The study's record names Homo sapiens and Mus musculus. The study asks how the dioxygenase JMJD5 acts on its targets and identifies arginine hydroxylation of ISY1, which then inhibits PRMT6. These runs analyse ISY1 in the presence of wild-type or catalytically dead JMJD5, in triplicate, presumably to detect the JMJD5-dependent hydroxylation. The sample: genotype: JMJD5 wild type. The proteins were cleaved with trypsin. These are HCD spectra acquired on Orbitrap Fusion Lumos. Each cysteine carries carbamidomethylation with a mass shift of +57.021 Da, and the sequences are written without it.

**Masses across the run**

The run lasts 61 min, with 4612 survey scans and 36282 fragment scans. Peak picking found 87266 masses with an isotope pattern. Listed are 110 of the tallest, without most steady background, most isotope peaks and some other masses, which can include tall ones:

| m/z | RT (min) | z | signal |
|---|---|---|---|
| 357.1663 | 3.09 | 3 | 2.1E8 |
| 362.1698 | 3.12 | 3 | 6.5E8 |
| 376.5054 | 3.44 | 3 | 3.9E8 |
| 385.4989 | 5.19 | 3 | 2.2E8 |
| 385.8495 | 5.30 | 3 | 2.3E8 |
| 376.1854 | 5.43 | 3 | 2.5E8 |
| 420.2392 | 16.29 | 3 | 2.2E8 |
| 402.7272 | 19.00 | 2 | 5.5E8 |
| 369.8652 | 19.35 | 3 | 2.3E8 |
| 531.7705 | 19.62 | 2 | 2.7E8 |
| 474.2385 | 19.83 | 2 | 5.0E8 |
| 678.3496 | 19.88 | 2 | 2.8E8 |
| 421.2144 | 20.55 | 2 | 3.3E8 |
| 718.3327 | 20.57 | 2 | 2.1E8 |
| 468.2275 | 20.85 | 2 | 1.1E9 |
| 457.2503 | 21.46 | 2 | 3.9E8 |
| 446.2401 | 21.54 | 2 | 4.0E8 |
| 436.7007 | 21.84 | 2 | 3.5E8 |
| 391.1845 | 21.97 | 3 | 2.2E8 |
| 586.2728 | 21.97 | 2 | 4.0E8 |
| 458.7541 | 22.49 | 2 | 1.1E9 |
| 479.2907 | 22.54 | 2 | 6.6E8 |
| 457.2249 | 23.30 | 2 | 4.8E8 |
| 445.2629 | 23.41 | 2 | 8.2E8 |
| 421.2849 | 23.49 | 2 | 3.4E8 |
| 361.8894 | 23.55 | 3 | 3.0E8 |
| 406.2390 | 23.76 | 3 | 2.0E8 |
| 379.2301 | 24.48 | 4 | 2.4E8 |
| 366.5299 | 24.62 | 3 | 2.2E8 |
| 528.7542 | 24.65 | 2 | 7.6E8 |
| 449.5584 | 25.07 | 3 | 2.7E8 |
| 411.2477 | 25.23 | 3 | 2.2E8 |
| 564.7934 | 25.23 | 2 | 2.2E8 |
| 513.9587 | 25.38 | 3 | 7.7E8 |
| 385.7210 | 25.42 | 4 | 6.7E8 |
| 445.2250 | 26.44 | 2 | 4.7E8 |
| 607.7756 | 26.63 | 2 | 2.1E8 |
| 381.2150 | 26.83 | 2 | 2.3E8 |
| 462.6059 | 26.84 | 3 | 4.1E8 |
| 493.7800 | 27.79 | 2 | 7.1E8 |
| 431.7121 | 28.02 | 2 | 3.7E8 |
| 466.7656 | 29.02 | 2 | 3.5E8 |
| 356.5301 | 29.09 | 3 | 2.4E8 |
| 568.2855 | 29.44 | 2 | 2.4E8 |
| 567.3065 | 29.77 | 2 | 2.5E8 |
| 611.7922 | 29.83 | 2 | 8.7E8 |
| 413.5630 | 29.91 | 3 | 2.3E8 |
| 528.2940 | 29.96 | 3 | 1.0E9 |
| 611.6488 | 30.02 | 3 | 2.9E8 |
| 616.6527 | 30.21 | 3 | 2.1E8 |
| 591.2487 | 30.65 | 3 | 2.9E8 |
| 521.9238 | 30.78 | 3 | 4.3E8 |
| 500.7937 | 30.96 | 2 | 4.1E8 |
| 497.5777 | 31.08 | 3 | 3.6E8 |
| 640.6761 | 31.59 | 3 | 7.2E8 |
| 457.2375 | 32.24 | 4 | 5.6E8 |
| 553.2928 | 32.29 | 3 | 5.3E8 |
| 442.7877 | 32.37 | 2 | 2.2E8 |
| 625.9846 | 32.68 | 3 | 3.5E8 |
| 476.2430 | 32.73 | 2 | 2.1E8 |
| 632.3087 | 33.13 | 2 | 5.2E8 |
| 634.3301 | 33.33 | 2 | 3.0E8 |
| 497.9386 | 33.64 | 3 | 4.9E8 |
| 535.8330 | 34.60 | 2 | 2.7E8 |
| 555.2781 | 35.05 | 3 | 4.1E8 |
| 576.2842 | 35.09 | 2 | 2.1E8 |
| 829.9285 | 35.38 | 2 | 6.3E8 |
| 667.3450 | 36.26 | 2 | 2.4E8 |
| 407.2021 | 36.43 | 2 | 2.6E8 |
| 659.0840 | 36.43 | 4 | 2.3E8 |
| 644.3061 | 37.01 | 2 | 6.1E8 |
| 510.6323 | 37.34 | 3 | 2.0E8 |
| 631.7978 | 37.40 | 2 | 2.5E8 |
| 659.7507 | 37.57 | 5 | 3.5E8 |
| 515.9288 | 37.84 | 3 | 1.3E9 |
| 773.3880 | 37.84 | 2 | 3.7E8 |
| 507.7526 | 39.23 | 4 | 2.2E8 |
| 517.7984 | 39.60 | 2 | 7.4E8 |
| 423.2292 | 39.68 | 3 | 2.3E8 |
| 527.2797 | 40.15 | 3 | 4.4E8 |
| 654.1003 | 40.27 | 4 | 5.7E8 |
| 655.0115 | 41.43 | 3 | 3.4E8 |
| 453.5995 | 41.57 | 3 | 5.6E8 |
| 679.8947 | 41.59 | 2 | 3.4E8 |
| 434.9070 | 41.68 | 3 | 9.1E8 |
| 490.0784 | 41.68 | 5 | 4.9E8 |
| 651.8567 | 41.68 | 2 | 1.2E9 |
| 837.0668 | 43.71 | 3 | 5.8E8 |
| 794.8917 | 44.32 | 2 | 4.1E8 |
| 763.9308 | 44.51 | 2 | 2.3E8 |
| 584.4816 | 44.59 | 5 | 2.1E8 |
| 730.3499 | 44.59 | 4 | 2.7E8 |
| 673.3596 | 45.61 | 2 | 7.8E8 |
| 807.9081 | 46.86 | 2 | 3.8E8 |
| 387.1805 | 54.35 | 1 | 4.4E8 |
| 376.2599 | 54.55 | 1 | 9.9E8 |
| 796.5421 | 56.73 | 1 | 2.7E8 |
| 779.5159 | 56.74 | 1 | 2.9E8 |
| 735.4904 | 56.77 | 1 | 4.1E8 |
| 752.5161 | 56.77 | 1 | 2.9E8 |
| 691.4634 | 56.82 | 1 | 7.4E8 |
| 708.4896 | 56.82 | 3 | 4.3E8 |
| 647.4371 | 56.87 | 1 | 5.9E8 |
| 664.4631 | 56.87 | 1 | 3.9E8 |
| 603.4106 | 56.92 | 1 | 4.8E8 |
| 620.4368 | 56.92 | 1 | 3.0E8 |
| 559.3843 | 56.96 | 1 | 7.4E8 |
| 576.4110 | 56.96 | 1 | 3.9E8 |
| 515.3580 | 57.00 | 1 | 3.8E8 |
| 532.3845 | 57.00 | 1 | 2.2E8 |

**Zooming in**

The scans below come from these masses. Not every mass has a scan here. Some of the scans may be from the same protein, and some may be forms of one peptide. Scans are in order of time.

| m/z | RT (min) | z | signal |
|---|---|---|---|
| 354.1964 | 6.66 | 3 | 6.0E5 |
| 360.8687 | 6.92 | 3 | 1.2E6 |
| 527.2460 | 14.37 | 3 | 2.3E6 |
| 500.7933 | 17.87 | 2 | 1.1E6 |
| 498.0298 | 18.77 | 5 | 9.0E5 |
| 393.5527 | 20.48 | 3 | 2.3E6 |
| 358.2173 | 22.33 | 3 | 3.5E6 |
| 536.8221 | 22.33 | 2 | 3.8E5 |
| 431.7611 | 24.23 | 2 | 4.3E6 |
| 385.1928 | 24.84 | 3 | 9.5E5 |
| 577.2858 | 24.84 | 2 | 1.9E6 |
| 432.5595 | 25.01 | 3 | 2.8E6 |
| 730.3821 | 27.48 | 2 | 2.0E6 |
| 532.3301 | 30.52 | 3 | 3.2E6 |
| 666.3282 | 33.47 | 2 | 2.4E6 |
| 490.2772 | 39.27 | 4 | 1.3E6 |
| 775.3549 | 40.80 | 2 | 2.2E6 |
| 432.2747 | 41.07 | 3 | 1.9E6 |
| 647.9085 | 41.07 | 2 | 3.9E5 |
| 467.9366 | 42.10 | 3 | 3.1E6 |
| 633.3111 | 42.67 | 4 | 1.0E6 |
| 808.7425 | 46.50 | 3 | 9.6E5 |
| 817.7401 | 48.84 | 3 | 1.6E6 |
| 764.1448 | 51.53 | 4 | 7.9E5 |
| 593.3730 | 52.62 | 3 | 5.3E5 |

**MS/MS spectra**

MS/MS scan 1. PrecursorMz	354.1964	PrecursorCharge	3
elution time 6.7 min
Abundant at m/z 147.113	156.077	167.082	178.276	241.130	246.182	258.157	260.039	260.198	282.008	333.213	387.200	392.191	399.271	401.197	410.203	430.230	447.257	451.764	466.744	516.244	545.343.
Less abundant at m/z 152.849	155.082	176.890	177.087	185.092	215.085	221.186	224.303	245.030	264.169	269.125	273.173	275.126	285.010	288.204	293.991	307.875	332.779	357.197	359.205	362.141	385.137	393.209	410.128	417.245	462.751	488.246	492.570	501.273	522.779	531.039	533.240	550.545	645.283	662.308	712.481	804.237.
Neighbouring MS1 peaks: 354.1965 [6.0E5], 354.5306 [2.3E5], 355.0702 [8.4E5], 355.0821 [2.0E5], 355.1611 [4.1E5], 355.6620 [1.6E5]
Leading candidate: TREEERLK (probable, 90%)
Fragment matches:
b6++: 401.197
y1: 147.113
b3: 387.200
b4: 516.244
b2-NH3: 241.130
y2: 260.198
b2: 258.157
b6-H2O++: 392.191
y4: 545.343
y3-NH3: 399.271
a4: 488.246
b5: 645.283
a3: 359.205
y4-H2O++: 264.169
y4++: 273.173
y6-H2O++: 393.209

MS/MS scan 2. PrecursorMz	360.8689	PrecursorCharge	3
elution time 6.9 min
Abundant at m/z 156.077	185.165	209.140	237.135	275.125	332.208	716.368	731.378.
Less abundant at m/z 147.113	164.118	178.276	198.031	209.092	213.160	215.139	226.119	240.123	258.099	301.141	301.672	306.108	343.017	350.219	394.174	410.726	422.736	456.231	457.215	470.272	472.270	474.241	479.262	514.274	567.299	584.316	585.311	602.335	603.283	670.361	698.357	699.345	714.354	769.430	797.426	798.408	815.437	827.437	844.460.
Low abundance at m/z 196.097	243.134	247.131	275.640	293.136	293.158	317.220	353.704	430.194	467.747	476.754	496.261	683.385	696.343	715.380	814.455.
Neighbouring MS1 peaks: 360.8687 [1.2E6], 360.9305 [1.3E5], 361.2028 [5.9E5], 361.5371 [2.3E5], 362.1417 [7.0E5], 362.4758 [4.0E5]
Leading candidate: HVLEARNNK (confident, 99%)
Fragment matches:
a2: 209.140
b2: 237.135
y6: 731.378
b3-H2O: 332.208
int. VL-CO: 185.165
y5: 602.335
b3: 350.219
y7: 844.460
y5++: 301.672
y1: 147.113
y7++: 422.736
b4: 479.262
y5-NH3: 585.311
y6-NH3: 714.354
int. LE-CO: 215.139
y4-NH3: 514.274
int. VL: 213.160
int. ARNN: 456.231
y7-NH3: 827.437
b7++: 410.726
int. LEAR: 470.272
y8++: 472.270
b8++: 467.747
b6++: 353.704
y5-NH3++: 293.158
int. LE: 243.134

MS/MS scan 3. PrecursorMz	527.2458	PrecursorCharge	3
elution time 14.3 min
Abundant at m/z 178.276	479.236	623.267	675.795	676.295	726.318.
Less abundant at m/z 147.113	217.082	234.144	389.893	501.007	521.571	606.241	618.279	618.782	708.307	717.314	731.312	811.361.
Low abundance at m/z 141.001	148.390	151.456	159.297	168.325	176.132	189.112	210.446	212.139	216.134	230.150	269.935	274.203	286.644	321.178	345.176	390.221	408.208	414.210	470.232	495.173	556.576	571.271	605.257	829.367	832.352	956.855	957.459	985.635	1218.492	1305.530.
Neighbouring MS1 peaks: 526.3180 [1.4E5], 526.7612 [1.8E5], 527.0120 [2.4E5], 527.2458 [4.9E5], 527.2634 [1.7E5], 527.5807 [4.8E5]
Leading candidate: KTDYDTREYSSSK (confident, 99%)
Fragment matches:
y8++: 479.236
y12++: 726.318
b5: 623.267
y11++ iso1: 676.295
y11++: 675.795
y1: 147.113
precursor-NH3+++: 521.571
b5-NH3: 606.241
b12++: 717.314
y10++ iso1: 618.782
y2: 234.144
y10++: 618.279
int. TD: 217.082
b12-H2O++: 708.307
b3: 345.176
y2-H2O: 216.134
y4: 408.208
b2: 230.150
b5-H2O: 605.257
y3: 321.178
y8: 957.459
y8-H2O++: 470.232
int. TDYD: 495.173
y5: 571.271
b2-H2O: 212.139

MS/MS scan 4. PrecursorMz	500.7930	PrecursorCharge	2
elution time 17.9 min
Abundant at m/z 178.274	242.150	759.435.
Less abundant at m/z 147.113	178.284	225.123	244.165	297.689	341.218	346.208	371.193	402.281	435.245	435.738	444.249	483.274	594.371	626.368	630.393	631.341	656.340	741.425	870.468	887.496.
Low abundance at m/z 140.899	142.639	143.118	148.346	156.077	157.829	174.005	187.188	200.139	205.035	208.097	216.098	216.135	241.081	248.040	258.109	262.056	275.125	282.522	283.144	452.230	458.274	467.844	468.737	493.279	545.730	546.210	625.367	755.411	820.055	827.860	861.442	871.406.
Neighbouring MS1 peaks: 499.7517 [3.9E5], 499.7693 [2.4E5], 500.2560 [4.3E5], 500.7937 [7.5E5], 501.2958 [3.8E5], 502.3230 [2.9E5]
Leading candidate: LQEEVVRK (probable, 95%)
Fragment matches:
y6: 759.435
b2: 242.150
y5: 630.393
y7-NH3++: 435.738
y7-H2O++: 435.245
y7++: 444.249
b2-NH3: 225.123
y7: 887.496
y3: 402.281
y7-NH3: 870.468
b3: 371.193
y6-H2O: 741.425
y1: 147.113
int. QE: 258.109

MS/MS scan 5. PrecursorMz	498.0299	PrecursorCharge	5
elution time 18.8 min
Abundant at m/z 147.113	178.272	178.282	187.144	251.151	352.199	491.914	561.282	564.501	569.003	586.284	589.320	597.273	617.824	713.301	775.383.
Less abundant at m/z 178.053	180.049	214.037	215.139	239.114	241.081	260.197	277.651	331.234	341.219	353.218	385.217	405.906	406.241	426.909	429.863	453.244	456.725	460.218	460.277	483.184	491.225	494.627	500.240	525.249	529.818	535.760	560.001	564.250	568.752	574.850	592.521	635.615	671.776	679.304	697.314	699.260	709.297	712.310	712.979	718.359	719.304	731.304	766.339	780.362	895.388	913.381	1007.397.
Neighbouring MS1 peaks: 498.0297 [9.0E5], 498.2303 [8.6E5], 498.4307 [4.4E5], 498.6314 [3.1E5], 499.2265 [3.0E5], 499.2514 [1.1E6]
Leading candidate: TLHTEDTDHQHTASHGEEEALK (confident, 99%)
Fragment matches:
a2: 187.144
y1: 147.113
y7: 775.383
y5: 589.320
int. LH: 251.151
b3: 352.199
y16+++: 597.273
y11++: 586.284
y4: 460.277
y8++: 456.725
y3: 331.234
b19+++: 719.304
y2: 260.197
int. HTED: 483.184
y6: 718.359
int. HT: 239.114
b7-H2O: 780.362
b8-H2O: 895.388
y17+++: 635.615
y9++: 500.240
y14+++: 525.249
y19+++: 712.310
b2: 215.139
y10++: 535.760
b6: 697.314
b6-H2O: 679.304
b8: 913.381
precursor-NH3^5: 494.627
b4: 453.244

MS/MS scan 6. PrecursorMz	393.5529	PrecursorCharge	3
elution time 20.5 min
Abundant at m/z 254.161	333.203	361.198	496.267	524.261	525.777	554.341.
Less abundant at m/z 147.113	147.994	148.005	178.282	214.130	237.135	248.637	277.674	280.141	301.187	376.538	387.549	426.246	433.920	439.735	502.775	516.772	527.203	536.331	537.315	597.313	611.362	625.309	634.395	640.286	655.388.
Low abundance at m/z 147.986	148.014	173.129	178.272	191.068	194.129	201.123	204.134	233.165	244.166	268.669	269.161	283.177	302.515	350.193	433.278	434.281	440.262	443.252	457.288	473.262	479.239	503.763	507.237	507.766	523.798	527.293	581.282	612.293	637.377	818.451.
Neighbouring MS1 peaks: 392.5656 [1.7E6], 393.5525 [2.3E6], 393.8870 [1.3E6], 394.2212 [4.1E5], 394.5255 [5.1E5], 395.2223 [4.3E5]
Leading candidate: RGFYTPRPGK (confident, 99%)
Fragment matches:
y5: 554.341
b4: 524.261
b3: 361.198
a4: 496.267
int. PR: 254.161
a3: 333.203
y5-NH3: 537.315
y3: 301.187
y6: 655.388
y1: 147.113
b9++: 516.772
y5++: 277.674
y9-H2O++: 502.775
b5: 625.309
precursor-H2O+++: 387.549
b2: 214.130
a5: 597.313
b7++: 439.735
y4: 457.288
y2: 204.134
y3-H2O: 283.177
y4-NH3: 440.262
b9-H2O++: 507.766
b4-NH3: 507.237
y6-H2O: 637.377
y7: 818.451
y5-NH3++: 269.161

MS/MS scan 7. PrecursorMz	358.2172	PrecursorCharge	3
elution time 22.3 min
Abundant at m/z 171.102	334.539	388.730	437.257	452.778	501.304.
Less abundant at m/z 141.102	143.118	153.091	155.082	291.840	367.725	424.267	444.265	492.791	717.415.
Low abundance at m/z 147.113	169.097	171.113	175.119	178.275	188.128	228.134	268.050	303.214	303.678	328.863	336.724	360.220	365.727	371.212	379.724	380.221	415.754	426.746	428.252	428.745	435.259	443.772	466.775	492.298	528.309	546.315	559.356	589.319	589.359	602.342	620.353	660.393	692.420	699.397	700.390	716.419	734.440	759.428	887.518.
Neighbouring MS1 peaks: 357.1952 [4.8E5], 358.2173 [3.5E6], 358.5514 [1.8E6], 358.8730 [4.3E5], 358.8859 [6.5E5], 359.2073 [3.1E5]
Leading candidate: APGLGAFRRK (confident, 99%)
Fragment matches:
y8++: 452.778
y9+++: 334.539
y9++: 501.304
y8-NH3++: 444.265
y6-NH3: 717.415
y7++: 424.267
int. GL-CO: 143.118
a2: 141.102
y6++: 367.725
int. PG: 155.082
y9-NH3++: 492.791
y7-NH3++: 415.754
y8-NH3: 887.518
b2: 169.097
int. GL: 171.113
y4-NH3: 589.359
y1: 147.113
int. GLG: 228.134
y5-NH3: 660.393
y2: 303.214
y6: 734.440

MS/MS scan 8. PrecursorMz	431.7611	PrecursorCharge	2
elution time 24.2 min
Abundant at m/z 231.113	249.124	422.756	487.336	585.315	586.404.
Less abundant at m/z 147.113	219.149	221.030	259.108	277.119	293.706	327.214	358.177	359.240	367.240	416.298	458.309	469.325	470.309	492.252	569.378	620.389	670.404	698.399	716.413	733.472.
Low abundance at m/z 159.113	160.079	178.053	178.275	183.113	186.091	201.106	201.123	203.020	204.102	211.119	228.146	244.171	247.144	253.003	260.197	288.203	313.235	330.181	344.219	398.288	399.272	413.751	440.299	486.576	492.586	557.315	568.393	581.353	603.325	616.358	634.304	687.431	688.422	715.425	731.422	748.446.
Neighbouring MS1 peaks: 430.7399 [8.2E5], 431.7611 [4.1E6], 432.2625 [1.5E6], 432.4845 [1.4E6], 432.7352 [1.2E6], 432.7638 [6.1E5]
Leading candidate: EFVARIK (confident, 99%)
Fragment matches:
y4: 487.336
y5: 586.404
precursor-H2O++: 422.756
a2: 249.124
b5-H2O: 585.315
y5++: 293.706
y3: 416.298
b2: 277.119
y1: 147.113
y6: 733.472
y6++: 367.240
b2-H2O: 259.108
y4-NH3: 470.309
b3-H2O: 358.177
y4-H2O: 469.325
b6-H2O: 698.399
int. FV-CO: 219.149
int. VAR: 327.214
y5-NH3: 569.378
b6: 716.413
y2: 260.197
int. AR: 228.146
b5: 603.325
y4++: 244.171
y3-NH3: 399.272
int. VARI: 440.299
y3-H2O: 398.288
int. FV: 247.144

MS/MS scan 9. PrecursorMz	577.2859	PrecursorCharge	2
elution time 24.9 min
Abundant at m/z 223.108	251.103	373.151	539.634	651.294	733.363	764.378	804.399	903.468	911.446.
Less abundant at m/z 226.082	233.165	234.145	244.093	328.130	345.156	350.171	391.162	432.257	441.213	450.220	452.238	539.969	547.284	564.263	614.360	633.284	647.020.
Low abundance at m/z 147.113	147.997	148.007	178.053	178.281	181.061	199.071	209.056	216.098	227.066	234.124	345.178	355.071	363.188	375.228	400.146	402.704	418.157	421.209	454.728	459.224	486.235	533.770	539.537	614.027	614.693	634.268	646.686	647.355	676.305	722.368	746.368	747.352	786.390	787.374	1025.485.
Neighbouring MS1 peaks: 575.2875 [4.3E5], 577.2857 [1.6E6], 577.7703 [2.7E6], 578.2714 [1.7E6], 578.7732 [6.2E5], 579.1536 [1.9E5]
Leading candidate: SYVAWDREK (confident, 99%)
Fragment matches:
y6: 804.399
a2: 223.108
y7: 903.468
b2: 251.103
y5: 733.363
int. AWD: 373.151
b3: 350.171
y7++: 452.238
y4: 547.284
y3: 432.257
y1: 147.113
y6++: 402.704
y8++: 533.770
b4: 421.209
y6-H2O: 786.390
y6-NH3: 787.374
Probable second peptide in the scan: ENFLSNSESK/2 at m/z 577.77, with y2 234.145, b2 244.093, y3 363.188, b3 391.162, y4 450.220, y5 564.263, y6 651.294, y7 764.378, y8 911.446, y9 1025.485

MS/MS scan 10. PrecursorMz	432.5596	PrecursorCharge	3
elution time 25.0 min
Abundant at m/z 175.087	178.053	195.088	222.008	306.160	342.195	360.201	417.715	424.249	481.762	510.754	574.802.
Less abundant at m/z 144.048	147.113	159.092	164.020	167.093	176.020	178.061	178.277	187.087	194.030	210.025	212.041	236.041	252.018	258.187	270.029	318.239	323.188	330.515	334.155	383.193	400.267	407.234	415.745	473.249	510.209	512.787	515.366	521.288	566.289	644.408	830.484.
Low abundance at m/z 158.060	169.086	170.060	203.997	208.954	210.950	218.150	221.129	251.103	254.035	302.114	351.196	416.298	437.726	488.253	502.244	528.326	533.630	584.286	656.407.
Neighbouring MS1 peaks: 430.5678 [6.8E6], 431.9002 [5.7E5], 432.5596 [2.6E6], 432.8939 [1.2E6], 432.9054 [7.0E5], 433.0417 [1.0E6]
Leading candidate: FWDYRQPRK (confident, 99%)
Fragment matches:
y8++: 574.802
y6++: 424.249
y7++: 481.762
a2: 306.160
imm W: 159.092
y8-NH3++: 566.289
y1: 147.113
y7-NH3++: 473.249
y3: 400.267
b2: 334.155
y4: 528.326

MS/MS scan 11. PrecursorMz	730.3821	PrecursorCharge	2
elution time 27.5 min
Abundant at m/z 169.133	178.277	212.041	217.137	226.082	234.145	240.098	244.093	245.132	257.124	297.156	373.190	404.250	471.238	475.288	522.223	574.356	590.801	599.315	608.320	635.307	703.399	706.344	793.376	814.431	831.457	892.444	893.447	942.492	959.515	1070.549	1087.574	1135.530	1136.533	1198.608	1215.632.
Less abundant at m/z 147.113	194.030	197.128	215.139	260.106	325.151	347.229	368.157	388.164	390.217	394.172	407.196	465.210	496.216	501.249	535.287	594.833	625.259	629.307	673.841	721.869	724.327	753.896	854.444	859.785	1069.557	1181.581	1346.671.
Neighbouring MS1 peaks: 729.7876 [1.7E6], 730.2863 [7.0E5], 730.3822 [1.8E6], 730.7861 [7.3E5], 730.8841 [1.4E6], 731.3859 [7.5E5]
Leading candidate: LMQQQQEVAGLSK (confident, 99%)
Fragment matches:
y10: 1087.574
y5: 475.288
y11-H2O++: 599.315
a2: 217.137
y9: 959.515
y8: 831.457
y2: 234.145
y4: 404.250
y7: 703.399
y11: 1215.632
y11-NH3: 1198.608
y10-NH3: 1070.549
y6: 574.356
y9-NH3: 942.492
b3: 373.190
int. QQ: 257.124
b2: 245.132
y11++: 608.320
y8-NH3: 814.431
y1: 147.113
int. MQ: 260.106
y12++: 673.841
y3: 347.229
precursor-NH3++: 721.869
b4: 501.249
y10-H2O++: 535.287
b5: 629.307
int. MQQ: 388.164
y10-H2O: 1069.557
y12: 1346.671

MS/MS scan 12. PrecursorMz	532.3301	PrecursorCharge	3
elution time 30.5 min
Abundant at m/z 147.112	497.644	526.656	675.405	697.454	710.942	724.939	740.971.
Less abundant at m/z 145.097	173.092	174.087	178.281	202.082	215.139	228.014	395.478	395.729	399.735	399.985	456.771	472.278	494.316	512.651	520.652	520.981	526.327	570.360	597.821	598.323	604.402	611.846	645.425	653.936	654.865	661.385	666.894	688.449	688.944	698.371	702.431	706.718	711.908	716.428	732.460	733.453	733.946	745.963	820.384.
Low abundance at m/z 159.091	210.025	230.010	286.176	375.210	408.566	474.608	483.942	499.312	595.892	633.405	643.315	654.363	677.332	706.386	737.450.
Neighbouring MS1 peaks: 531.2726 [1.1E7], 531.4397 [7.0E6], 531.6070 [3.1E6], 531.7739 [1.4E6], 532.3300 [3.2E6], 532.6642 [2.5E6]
Leading candidate: NSSVIVRRIPIGGVK (confident, 99%)
Fragment matches:
b14++: 724.939
precursor-NH3+++: 526.656
y13++: 697.454
b13++: 675.405
y1: 147.112
y14++: 740.971
precursor-H2O+++: 526.327
y13-NH3++: 688.944
a2: 174.087
b2: 202.082
y14-NH3++: 732.460
b14-NH3++: 716.428
y12++: 653.936
y14+++: 494.316
b13-NH3++: 666.894
y12-NH3++: 645.425
y11++: 604.402
y13-H2O++: 688.449
b8++: 456.771
y6: 570.360
y3-NH3: 286.176
y11-NH3++: 595.892

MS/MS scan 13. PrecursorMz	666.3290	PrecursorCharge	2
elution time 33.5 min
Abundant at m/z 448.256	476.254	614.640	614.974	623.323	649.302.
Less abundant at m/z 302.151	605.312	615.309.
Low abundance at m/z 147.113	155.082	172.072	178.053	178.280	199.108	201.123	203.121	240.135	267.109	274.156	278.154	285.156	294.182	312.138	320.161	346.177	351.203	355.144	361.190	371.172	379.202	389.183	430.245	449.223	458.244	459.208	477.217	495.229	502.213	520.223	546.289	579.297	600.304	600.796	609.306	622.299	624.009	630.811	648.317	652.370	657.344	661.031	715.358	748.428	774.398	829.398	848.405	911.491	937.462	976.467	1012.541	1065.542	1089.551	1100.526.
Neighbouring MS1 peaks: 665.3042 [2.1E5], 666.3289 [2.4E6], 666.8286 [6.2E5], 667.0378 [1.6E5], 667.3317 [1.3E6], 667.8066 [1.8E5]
Leading candidate: unknown

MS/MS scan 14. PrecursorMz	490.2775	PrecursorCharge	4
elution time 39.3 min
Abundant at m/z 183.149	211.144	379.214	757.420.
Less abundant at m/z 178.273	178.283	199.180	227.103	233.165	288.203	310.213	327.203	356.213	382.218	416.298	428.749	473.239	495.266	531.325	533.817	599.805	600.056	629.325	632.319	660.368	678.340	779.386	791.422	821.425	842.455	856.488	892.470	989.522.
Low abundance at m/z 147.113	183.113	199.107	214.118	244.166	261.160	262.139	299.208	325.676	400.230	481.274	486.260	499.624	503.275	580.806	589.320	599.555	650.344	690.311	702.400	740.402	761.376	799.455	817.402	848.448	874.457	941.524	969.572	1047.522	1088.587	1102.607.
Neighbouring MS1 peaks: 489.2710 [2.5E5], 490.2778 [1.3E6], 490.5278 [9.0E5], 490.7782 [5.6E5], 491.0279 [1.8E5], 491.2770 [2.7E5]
Leading candidate: LFTRCLTPLVPEDLRK (confident, 99%)
Fragment matches:
y6: 757.420
y6++: 379.214
int. PL: 211.144
int. PL-CO: 183.149
y3: 416.298
a2: 233.165
y7: 856.488
int. PLV: 310.213
b7: 892.470
y9++: 533.817
y4: 531.325
y5: 660.368
b6: 791.422
b8: 989.522
y7++: 428.749
b5: 678.340
y9+++: 356.213
b8++: 495.266
int. PE: 227.103
y1: 147.113
b2: 261.160
b7-H2O: 874.457
int. TP: 199.107
b9: 1102.607
b8-H2O++: 486.260
y8: 969.572
a5: 650.344

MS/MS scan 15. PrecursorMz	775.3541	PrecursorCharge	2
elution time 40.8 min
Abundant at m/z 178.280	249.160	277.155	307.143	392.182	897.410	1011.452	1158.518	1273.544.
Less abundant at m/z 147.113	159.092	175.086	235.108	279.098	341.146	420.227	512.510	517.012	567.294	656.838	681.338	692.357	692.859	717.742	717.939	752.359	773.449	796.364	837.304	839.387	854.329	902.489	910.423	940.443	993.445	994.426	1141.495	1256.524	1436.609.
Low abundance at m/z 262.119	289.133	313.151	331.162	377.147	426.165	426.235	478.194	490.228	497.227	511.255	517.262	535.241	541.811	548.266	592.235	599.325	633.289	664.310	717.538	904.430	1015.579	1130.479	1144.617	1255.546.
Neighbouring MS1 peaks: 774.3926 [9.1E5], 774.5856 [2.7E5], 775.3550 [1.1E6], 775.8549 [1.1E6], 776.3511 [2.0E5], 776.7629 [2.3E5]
Leading candidate: IYDFNTDNFICK (confident, 99%)
Fragment matches:
a2: 249.160
y10: 1273.544
y8: 1011.452
y2: 307.143
y9: 1158.518
b3: 392.182
y7: 897.410
b2: 277.155
y6: 796.364
y5: 681.338
y11: 1436.609
y1: 147.113
y8-NH3: 994.426
int. YD: 279.098
y3: 420.227
y10-NH3: 1256.524
y4: 567.294
y9-NH3: 1141.495
y8-H2O: 993.445
y10-H2O: 1255.546
int. DFN: 377.147
int. DFNT: 478.194
int. FN: 262.119
y8-H2O++: 497.227
int. YDF: 426.165
b9: 1130.479
y2-H2O: 289.133
int. DNFI: 490.228
y5-NH3: 664.310
Probable second peptide in the scan: YIEELESQVAQLK/2 at m/z 775.41, with b4 535.241, y7 773.449, y8 902.489, y9 1015.579, y10 1144.617

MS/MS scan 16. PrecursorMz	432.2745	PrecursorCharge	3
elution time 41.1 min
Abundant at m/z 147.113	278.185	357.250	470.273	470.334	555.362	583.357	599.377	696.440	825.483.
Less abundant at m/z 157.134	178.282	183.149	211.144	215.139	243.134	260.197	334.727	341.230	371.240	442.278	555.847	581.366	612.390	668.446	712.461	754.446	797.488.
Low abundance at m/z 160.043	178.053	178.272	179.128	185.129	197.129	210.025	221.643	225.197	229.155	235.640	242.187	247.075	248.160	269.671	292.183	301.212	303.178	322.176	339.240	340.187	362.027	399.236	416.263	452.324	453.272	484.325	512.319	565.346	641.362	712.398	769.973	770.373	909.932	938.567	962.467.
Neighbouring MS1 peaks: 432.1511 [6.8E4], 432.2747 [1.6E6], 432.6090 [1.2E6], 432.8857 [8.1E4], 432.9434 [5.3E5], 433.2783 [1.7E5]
Leading candidate: AIREIIELPLK (confident, 99%)
Fragment matches:
b5: 583.357
y3: 357.250
y5: 599.377
b4: 470.273
a5: 555.362
b7: 825.483
y4: 470.334
y1: 147.113
b6: 696.440
int. LP-CO: 183.149
y6: 712.461
y5-H2O: 581.366
int. LP: 211.144
y2: 260.197
a2: 157.134
y9++: 555.847
int. EI: 243.134
a4: 442.278
int. EI-CO: 215.139
a6: 668.446
y10++: 612.390
b3: 341.230
a7: 797.488
y3-H2O: 339.240
b2: 185.129
b4++: 235.640
int. ELP-H2O: 322.176
y3++: 179.128
b5++: 292.183
int. ELP: 340.187
y4-H2O: 452.324
int. IRE: 399.236
b8: 938.567
int. IREI: 512.319
int. IELP: 453.272
y2-H2O: 242.187
b5-H2O: 565.346

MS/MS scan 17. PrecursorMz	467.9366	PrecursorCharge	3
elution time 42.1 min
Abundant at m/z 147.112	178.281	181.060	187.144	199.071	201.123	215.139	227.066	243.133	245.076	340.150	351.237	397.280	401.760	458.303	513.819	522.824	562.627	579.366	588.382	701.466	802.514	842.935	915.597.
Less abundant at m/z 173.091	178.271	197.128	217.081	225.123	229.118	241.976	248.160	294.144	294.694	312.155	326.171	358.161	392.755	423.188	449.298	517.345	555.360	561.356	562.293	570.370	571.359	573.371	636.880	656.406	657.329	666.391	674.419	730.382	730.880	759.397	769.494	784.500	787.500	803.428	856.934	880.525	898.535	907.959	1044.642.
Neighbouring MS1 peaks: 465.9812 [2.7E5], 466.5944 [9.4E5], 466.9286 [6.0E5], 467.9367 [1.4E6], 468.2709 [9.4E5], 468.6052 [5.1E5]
Leading candidate: EDLELTLARLTK (confident, 99%)
Fragment matches:
y7: 802.514
y8++: 458.303
y6: 701.466
y7++: 401.760
y9-H2O++: 513.819
int. LT: 215.139
y5: 588.382
y9++: 522.824
int. LE: 243.133
int. LT-CO: 187.144
y6++: 351.237
int. DL-CO: 201.123
y8: 915.597
b2-H2O: 227.066
b2: 245.076
b3-H2O: 340.150
y10++: 579.366
y1: 147.112
int. LT-H2O: 197.128
y5-H2O: 570.370
y4: 517.345
y2: 248.160
y5++: 294.694
y8-H2O++: 449.298
a2: 217.081
y11++: 636.880
y7-H2O++: 392.755
int. LE-H2O: 225.123
b3: 358.161
y9: 1044.642
int. DL: 229.118
y5-NH3: 571.359
y7-H2O: 784.500

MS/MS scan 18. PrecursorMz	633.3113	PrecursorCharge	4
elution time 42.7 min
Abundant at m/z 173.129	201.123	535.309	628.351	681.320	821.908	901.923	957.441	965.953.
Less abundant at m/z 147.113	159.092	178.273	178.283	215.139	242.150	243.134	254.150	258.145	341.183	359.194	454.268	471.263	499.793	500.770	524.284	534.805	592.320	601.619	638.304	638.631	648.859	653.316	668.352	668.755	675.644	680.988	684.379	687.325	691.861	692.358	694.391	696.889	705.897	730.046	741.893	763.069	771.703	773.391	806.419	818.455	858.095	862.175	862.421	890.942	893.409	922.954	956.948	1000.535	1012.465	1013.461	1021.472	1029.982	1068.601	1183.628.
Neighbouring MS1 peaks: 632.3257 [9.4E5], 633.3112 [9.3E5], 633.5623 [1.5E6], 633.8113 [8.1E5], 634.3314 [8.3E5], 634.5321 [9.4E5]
Leading candidate: SLGTIQQCCDAIDHLCRIIEK (confident, 99%)
Fragment matches:
a2: 173.129
y14++: 901.923
y13++: 821.908
y15++: 965.953
y15-NH3++: 957.441
b2: 201.123
y16-NH3++: 1021.472
y12++: 741.893
y11++: 684.379
y16++: 1029.982
b4-H2O: 341.183
int. IQ: 242.150
y1: 147.113
y15-H2O++: 956.948
y8++: 534.805
b5-H2O: 454.268
y8: 1068.601
b3: 258.145
y14-NH3++: 893.409
y9++: 592.320
int. TI: 215.139
b4: 359.194
int. IE: 243.134
y10++: 648.859
y14+++: 601.619
y9: 1183.628
y6: 818.455

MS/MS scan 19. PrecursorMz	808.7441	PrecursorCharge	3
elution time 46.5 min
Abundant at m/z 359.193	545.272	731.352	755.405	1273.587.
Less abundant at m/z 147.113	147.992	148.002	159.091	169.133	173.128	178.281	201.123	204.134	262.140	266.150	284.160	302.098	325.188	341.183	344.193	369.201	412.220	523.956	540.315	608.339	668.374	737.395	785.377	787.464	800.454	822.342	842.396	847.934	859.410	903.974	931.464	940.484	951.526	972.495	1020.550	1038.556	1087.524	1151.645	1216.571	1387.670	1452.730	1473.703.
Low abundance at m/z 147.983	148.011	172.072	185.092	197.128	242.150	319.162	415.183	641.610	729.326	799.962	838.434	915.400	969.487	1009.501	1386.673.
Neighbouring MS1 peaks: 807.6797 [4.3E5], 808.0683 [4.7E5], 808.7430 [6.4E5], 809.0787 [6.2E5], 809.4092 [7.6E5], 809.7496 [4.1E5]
Leading candidate: KNTPVQSPVSLGEDLQWWPDK (confident, 99%)
Fragment matches:
y3: 359.193
y4: 545.272
y10: 1273.587
y5: 731.352
b7: 755.405
b9: 951.526
imm W: 159.091
y1: 147.113
y8: 1087.524
y12: 1473.703
b6: 668.374
b10: 1038.556
y2: 262.140
y6: 859.410
b10-H2O: 1020.550
y9: 1216.571
b7-H2O: 737.395
y7: 972.495
int. PV-CO: 169.133
int. SL-CO: 173.128
b3: 344.193
int. PVQ: 325.188
b5: 540.315
int. SL: 201.123
b14: 1452.730
int. NTPV: 412.220
b7-H2O++: 369.201
int. SPV-H2O: 266.150
b17++: 940.484
b11: 1151.645
int. SPV: 284.160
int. GED: 302.098
y3-H2O: 341.183
int. PVQSPV: 608.339
y11 iso1: 1387.670
b16-H2O++: 838.434
y11: 1386.673
int. LQ: 242.150
int. SP: 185.092
int. PV: 197.128
int. LGED: 415.183

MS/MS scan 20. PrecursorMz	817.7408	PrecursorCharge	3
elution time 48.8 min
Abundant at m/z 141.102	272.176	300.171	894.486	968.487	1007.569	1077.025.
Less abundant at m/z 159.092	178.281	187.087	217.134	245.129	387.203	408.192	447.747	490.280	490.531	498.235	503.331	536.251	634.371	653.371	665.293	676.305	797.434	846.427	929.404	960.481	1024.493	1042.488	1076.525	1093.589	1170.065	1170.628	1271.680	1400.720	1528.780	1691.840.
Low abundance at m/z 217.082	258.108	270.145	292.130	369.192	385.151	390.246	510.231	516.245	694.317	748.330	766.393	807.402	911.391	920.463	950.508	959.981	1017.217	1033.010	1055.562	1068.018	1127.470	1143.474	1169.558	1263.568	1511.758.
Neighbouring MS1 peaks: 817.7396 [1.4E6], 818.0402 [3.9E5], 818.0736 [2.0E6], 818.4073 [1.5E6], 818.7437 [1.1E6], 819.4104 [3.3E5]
Leading candidate: IWSEPFYQETYLPYMIRSK (confident, 99%)
Fragment matches:
y7: 894.486
y15++: 968.487
a2: 272.176
b2: 300.171
y17++ iso1: 1077.025
y8: 1007.569
y10: 1271.680
y17++: 1076.525
y11: 1400.720
y12: 1528.780
y9: 1170.628
y7++: 447.747
imm W: 159.092
int. PF: 245.129
int. PFYQ: 536.251
y5: 634.371
int. PFYQE: 665.293
int. PF-CO: 217.134
b3: 387.203
y13: 1691.840
y6: 797.434
y4: 503.331
y18++ iso1: 1170.065
y13++: 846.427
int. PFY: 408.192
b4-H2O: 498.235
y15-NH3++ iso1: 960.481
y16-NH3++: 1024.493
y3: 390.246
y15-NH3++: 959.981
b3-H2O: 369.192
b4: 516.245
int. SE: 217.082
y18++: 1169.558
y16++: 1033.010
int. YQ: 292.130
b10-H2O: 1263.568
y12-NH3: 1511.758
y17-NH3++: 1068.018
int. QE: 258.108

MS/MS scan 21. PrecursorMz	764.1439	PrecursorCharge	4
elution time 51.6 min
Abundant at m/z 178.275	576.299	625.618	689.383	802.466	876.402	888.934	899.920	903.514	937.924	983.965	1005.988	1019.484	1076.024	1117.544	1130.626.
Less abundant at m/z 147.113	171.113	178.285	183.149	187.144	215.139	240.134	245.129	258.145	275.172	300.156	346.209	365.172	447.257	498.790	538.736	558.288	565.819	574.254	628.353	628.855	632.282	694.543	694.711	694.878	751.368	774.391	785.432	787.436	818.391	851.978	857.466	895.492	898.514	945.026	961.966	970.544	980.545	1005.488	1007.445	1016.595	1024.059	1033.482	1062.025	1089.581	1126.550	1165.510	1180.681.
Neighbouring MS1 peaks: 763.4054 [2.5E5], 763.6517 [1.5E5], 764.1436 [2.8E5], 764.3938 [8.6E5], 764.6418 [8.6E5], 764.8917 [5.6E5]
Leading candidate: DARGMTPFMSAVSGRAYPAAITILETAQK (confident, 99%)
Fragment matches:
b20++: 1019.484
y6: 689.383
y8: 903.514
b17++: 899.920
b19++: 983.965
y7: 802.466
y5: 576.299
b22-H2O++: 1117.544
b8: 876.402
b21++: 1076.024
y4: 447.257
b16++: 818.391
int. IT-CO: 187.144
b22++: 1126.550
int. PAA: 240.134
b10-H2O++: 538.736
b22+++: 751.368
y7-NH3: 785.432
y18++: 945.026
b6: 632.282
int. IT: 215.139
y20++: 1024.059
y9: 1016.595
y1: 147.113
y17++: 895.492
b11-H2O++: 574.254
b11: 1165.510
int. AV: 171.113
y19++: 980.545
b9: 1007.445
b7++: 365.172
y3: 346.209
y2-NH3: 258.145
y2: 275.172
y5-H2O: 558.288
y21++: 1089.581
y16++: 851.978
int. PF: 245.129

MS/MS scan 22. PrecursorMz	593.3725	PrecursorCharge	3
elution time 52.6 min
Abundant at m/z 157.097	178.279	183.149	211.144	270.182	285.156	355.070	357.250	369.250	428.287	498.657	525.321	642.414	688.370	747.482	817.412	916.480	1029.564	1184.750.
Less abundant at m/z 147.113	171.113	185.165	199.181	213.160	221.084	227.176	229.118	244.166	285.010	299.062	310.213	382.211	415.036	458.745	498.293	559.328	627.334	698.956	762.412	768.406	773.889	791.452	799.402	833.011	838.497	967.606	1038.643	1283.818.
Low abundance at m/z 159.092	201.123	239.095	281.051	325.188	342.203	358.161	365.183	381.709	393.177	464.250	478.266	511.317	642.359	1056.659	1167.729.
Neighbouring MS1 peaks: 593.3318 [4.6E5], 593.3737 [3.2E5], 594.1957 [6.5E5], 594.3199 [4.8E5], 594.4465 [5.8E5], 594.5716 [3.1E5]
Leading candidate: LGNPIVPLNIRLFLAK (confident, 99%)
Fragment matches:
y6: 747.482
y10: 1184.750
y11++: 642.414
y13+++: 498.657
b3: 285.156
y12++: 698.956
int. PIV: 310.213
y11: 1283.818
b2: 171.113
y1: 147.113
b4: 382.211
y15++: 833.011
b4-NH3: 365.183
int. NPI: 325.188
y10-NH3: 1167.729
y2-NH3: 201.123
b5-NH3: 478.266

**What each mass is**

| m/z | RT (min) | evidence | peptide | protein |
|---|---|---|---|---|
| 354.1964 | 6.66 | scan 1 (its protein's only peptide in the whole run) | TREEERLK | TADA2A (rests on one peptide) |
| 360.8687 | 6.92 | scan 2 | HVLEARNNK | RBBP6 |
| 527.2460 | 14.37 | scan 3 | KTDYDTREYSSSK | RBBP6 |
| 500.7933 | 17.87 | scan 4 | LQEEVVRK | IQGAP3 |
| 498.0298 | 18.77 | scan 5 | TLHTEDTDHQHTASHGEEEALK | WDR59 |
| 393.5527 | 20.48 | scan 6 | RGFYTPRPGK | UBR5 |
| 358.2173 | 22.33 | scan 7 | APGLGAFRRK | PRKDC |
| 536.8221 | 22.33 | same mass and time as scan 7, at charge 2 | APGLGAFRRK | PRKDC |
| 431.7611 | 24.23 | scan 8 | EFVARIK | PRKDC |
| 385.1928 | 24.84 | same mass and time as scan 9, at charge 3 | SYVAWDREK | PRKDC |
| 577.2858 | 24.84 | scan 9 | SYVAWDREK | PRKDC |
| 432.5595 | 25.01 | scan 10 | FWDYRQPRK | WDR59 |
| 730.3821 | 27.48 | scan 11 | LMQQQQEVAGLSK | TRIM24 |
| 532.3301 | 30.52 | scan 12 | NSSVIVRRIPIGGVK | RBBP6 |
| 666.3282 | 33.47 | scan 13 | unassigned | - |
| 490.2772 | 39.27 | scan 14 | LFTRCLTPLVPEDLRK | RAD21 |
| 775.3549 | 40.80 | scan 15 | IYDFNTDNFICK | CIB2 |
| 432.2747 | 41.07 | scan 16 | AIREIIELPLK | AFG2A |
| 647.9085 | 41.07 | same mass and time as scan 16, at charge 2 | AIREIIELPLK | AFG2A |
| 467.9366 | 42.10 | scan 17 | EDLELTLARLTK | CIB2 |
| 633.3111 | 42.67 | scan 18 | SLGTIQQCCDAIDHLCRIIEK | PRKDC |
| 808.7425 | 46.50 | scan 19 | KNTPVQSPVSLGEDLQWWPDK | UBR5 |
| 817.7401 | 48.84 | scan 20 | IWSEPFYQETYLPYMIRSK | PRKDC |
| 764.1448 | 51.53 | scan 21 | DARGMTPFMSAVSGRAYPAAITILETAQK | UBR5 |
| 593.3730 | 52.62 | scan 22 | LGNPIVPLNIRLFLAK | PRKDC |

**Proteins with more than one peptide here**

- Scans 2, 3 and 12: 3 peptides of E3 ubiquitin-protein ligase RBBP6 (RBBP6, Q7Z6E9). These scans cover residues 67-81, 1474-1486 and 1572-1580 of its 1792 residues.
- Scans 5 and 10: 2 peptides of GATOR2 complex protein WDR59 (WDR59, Q6PJI9). These scans cover residues 218-226 and 348-369 of its 974 residues.
- Scans 6, 19 and 21: 3 peptides of E3 ubiquitin-protein ligase UBR5 (UBR5, O95071). These scans cover residues 346-366, 1110-1138 and 2511-2520 of its 2799 residues.
- Scans 7, 8, 9, 18, 20 and 22: 6 peptides of DNA-dependent protein kinase catalytic subunit (PRKDC, P78527). These scans cover residues 882-890, 1120-1140, 2133-2148, 3030-3048, 3553-3559 and 3622-3631 of its 4128 residues.
- Scans 15 and 17: 2 peptides of Calcium and integrin-binding family member 2 (CIB2, O75838). These scans cover residues 114-137 of its 187 residues.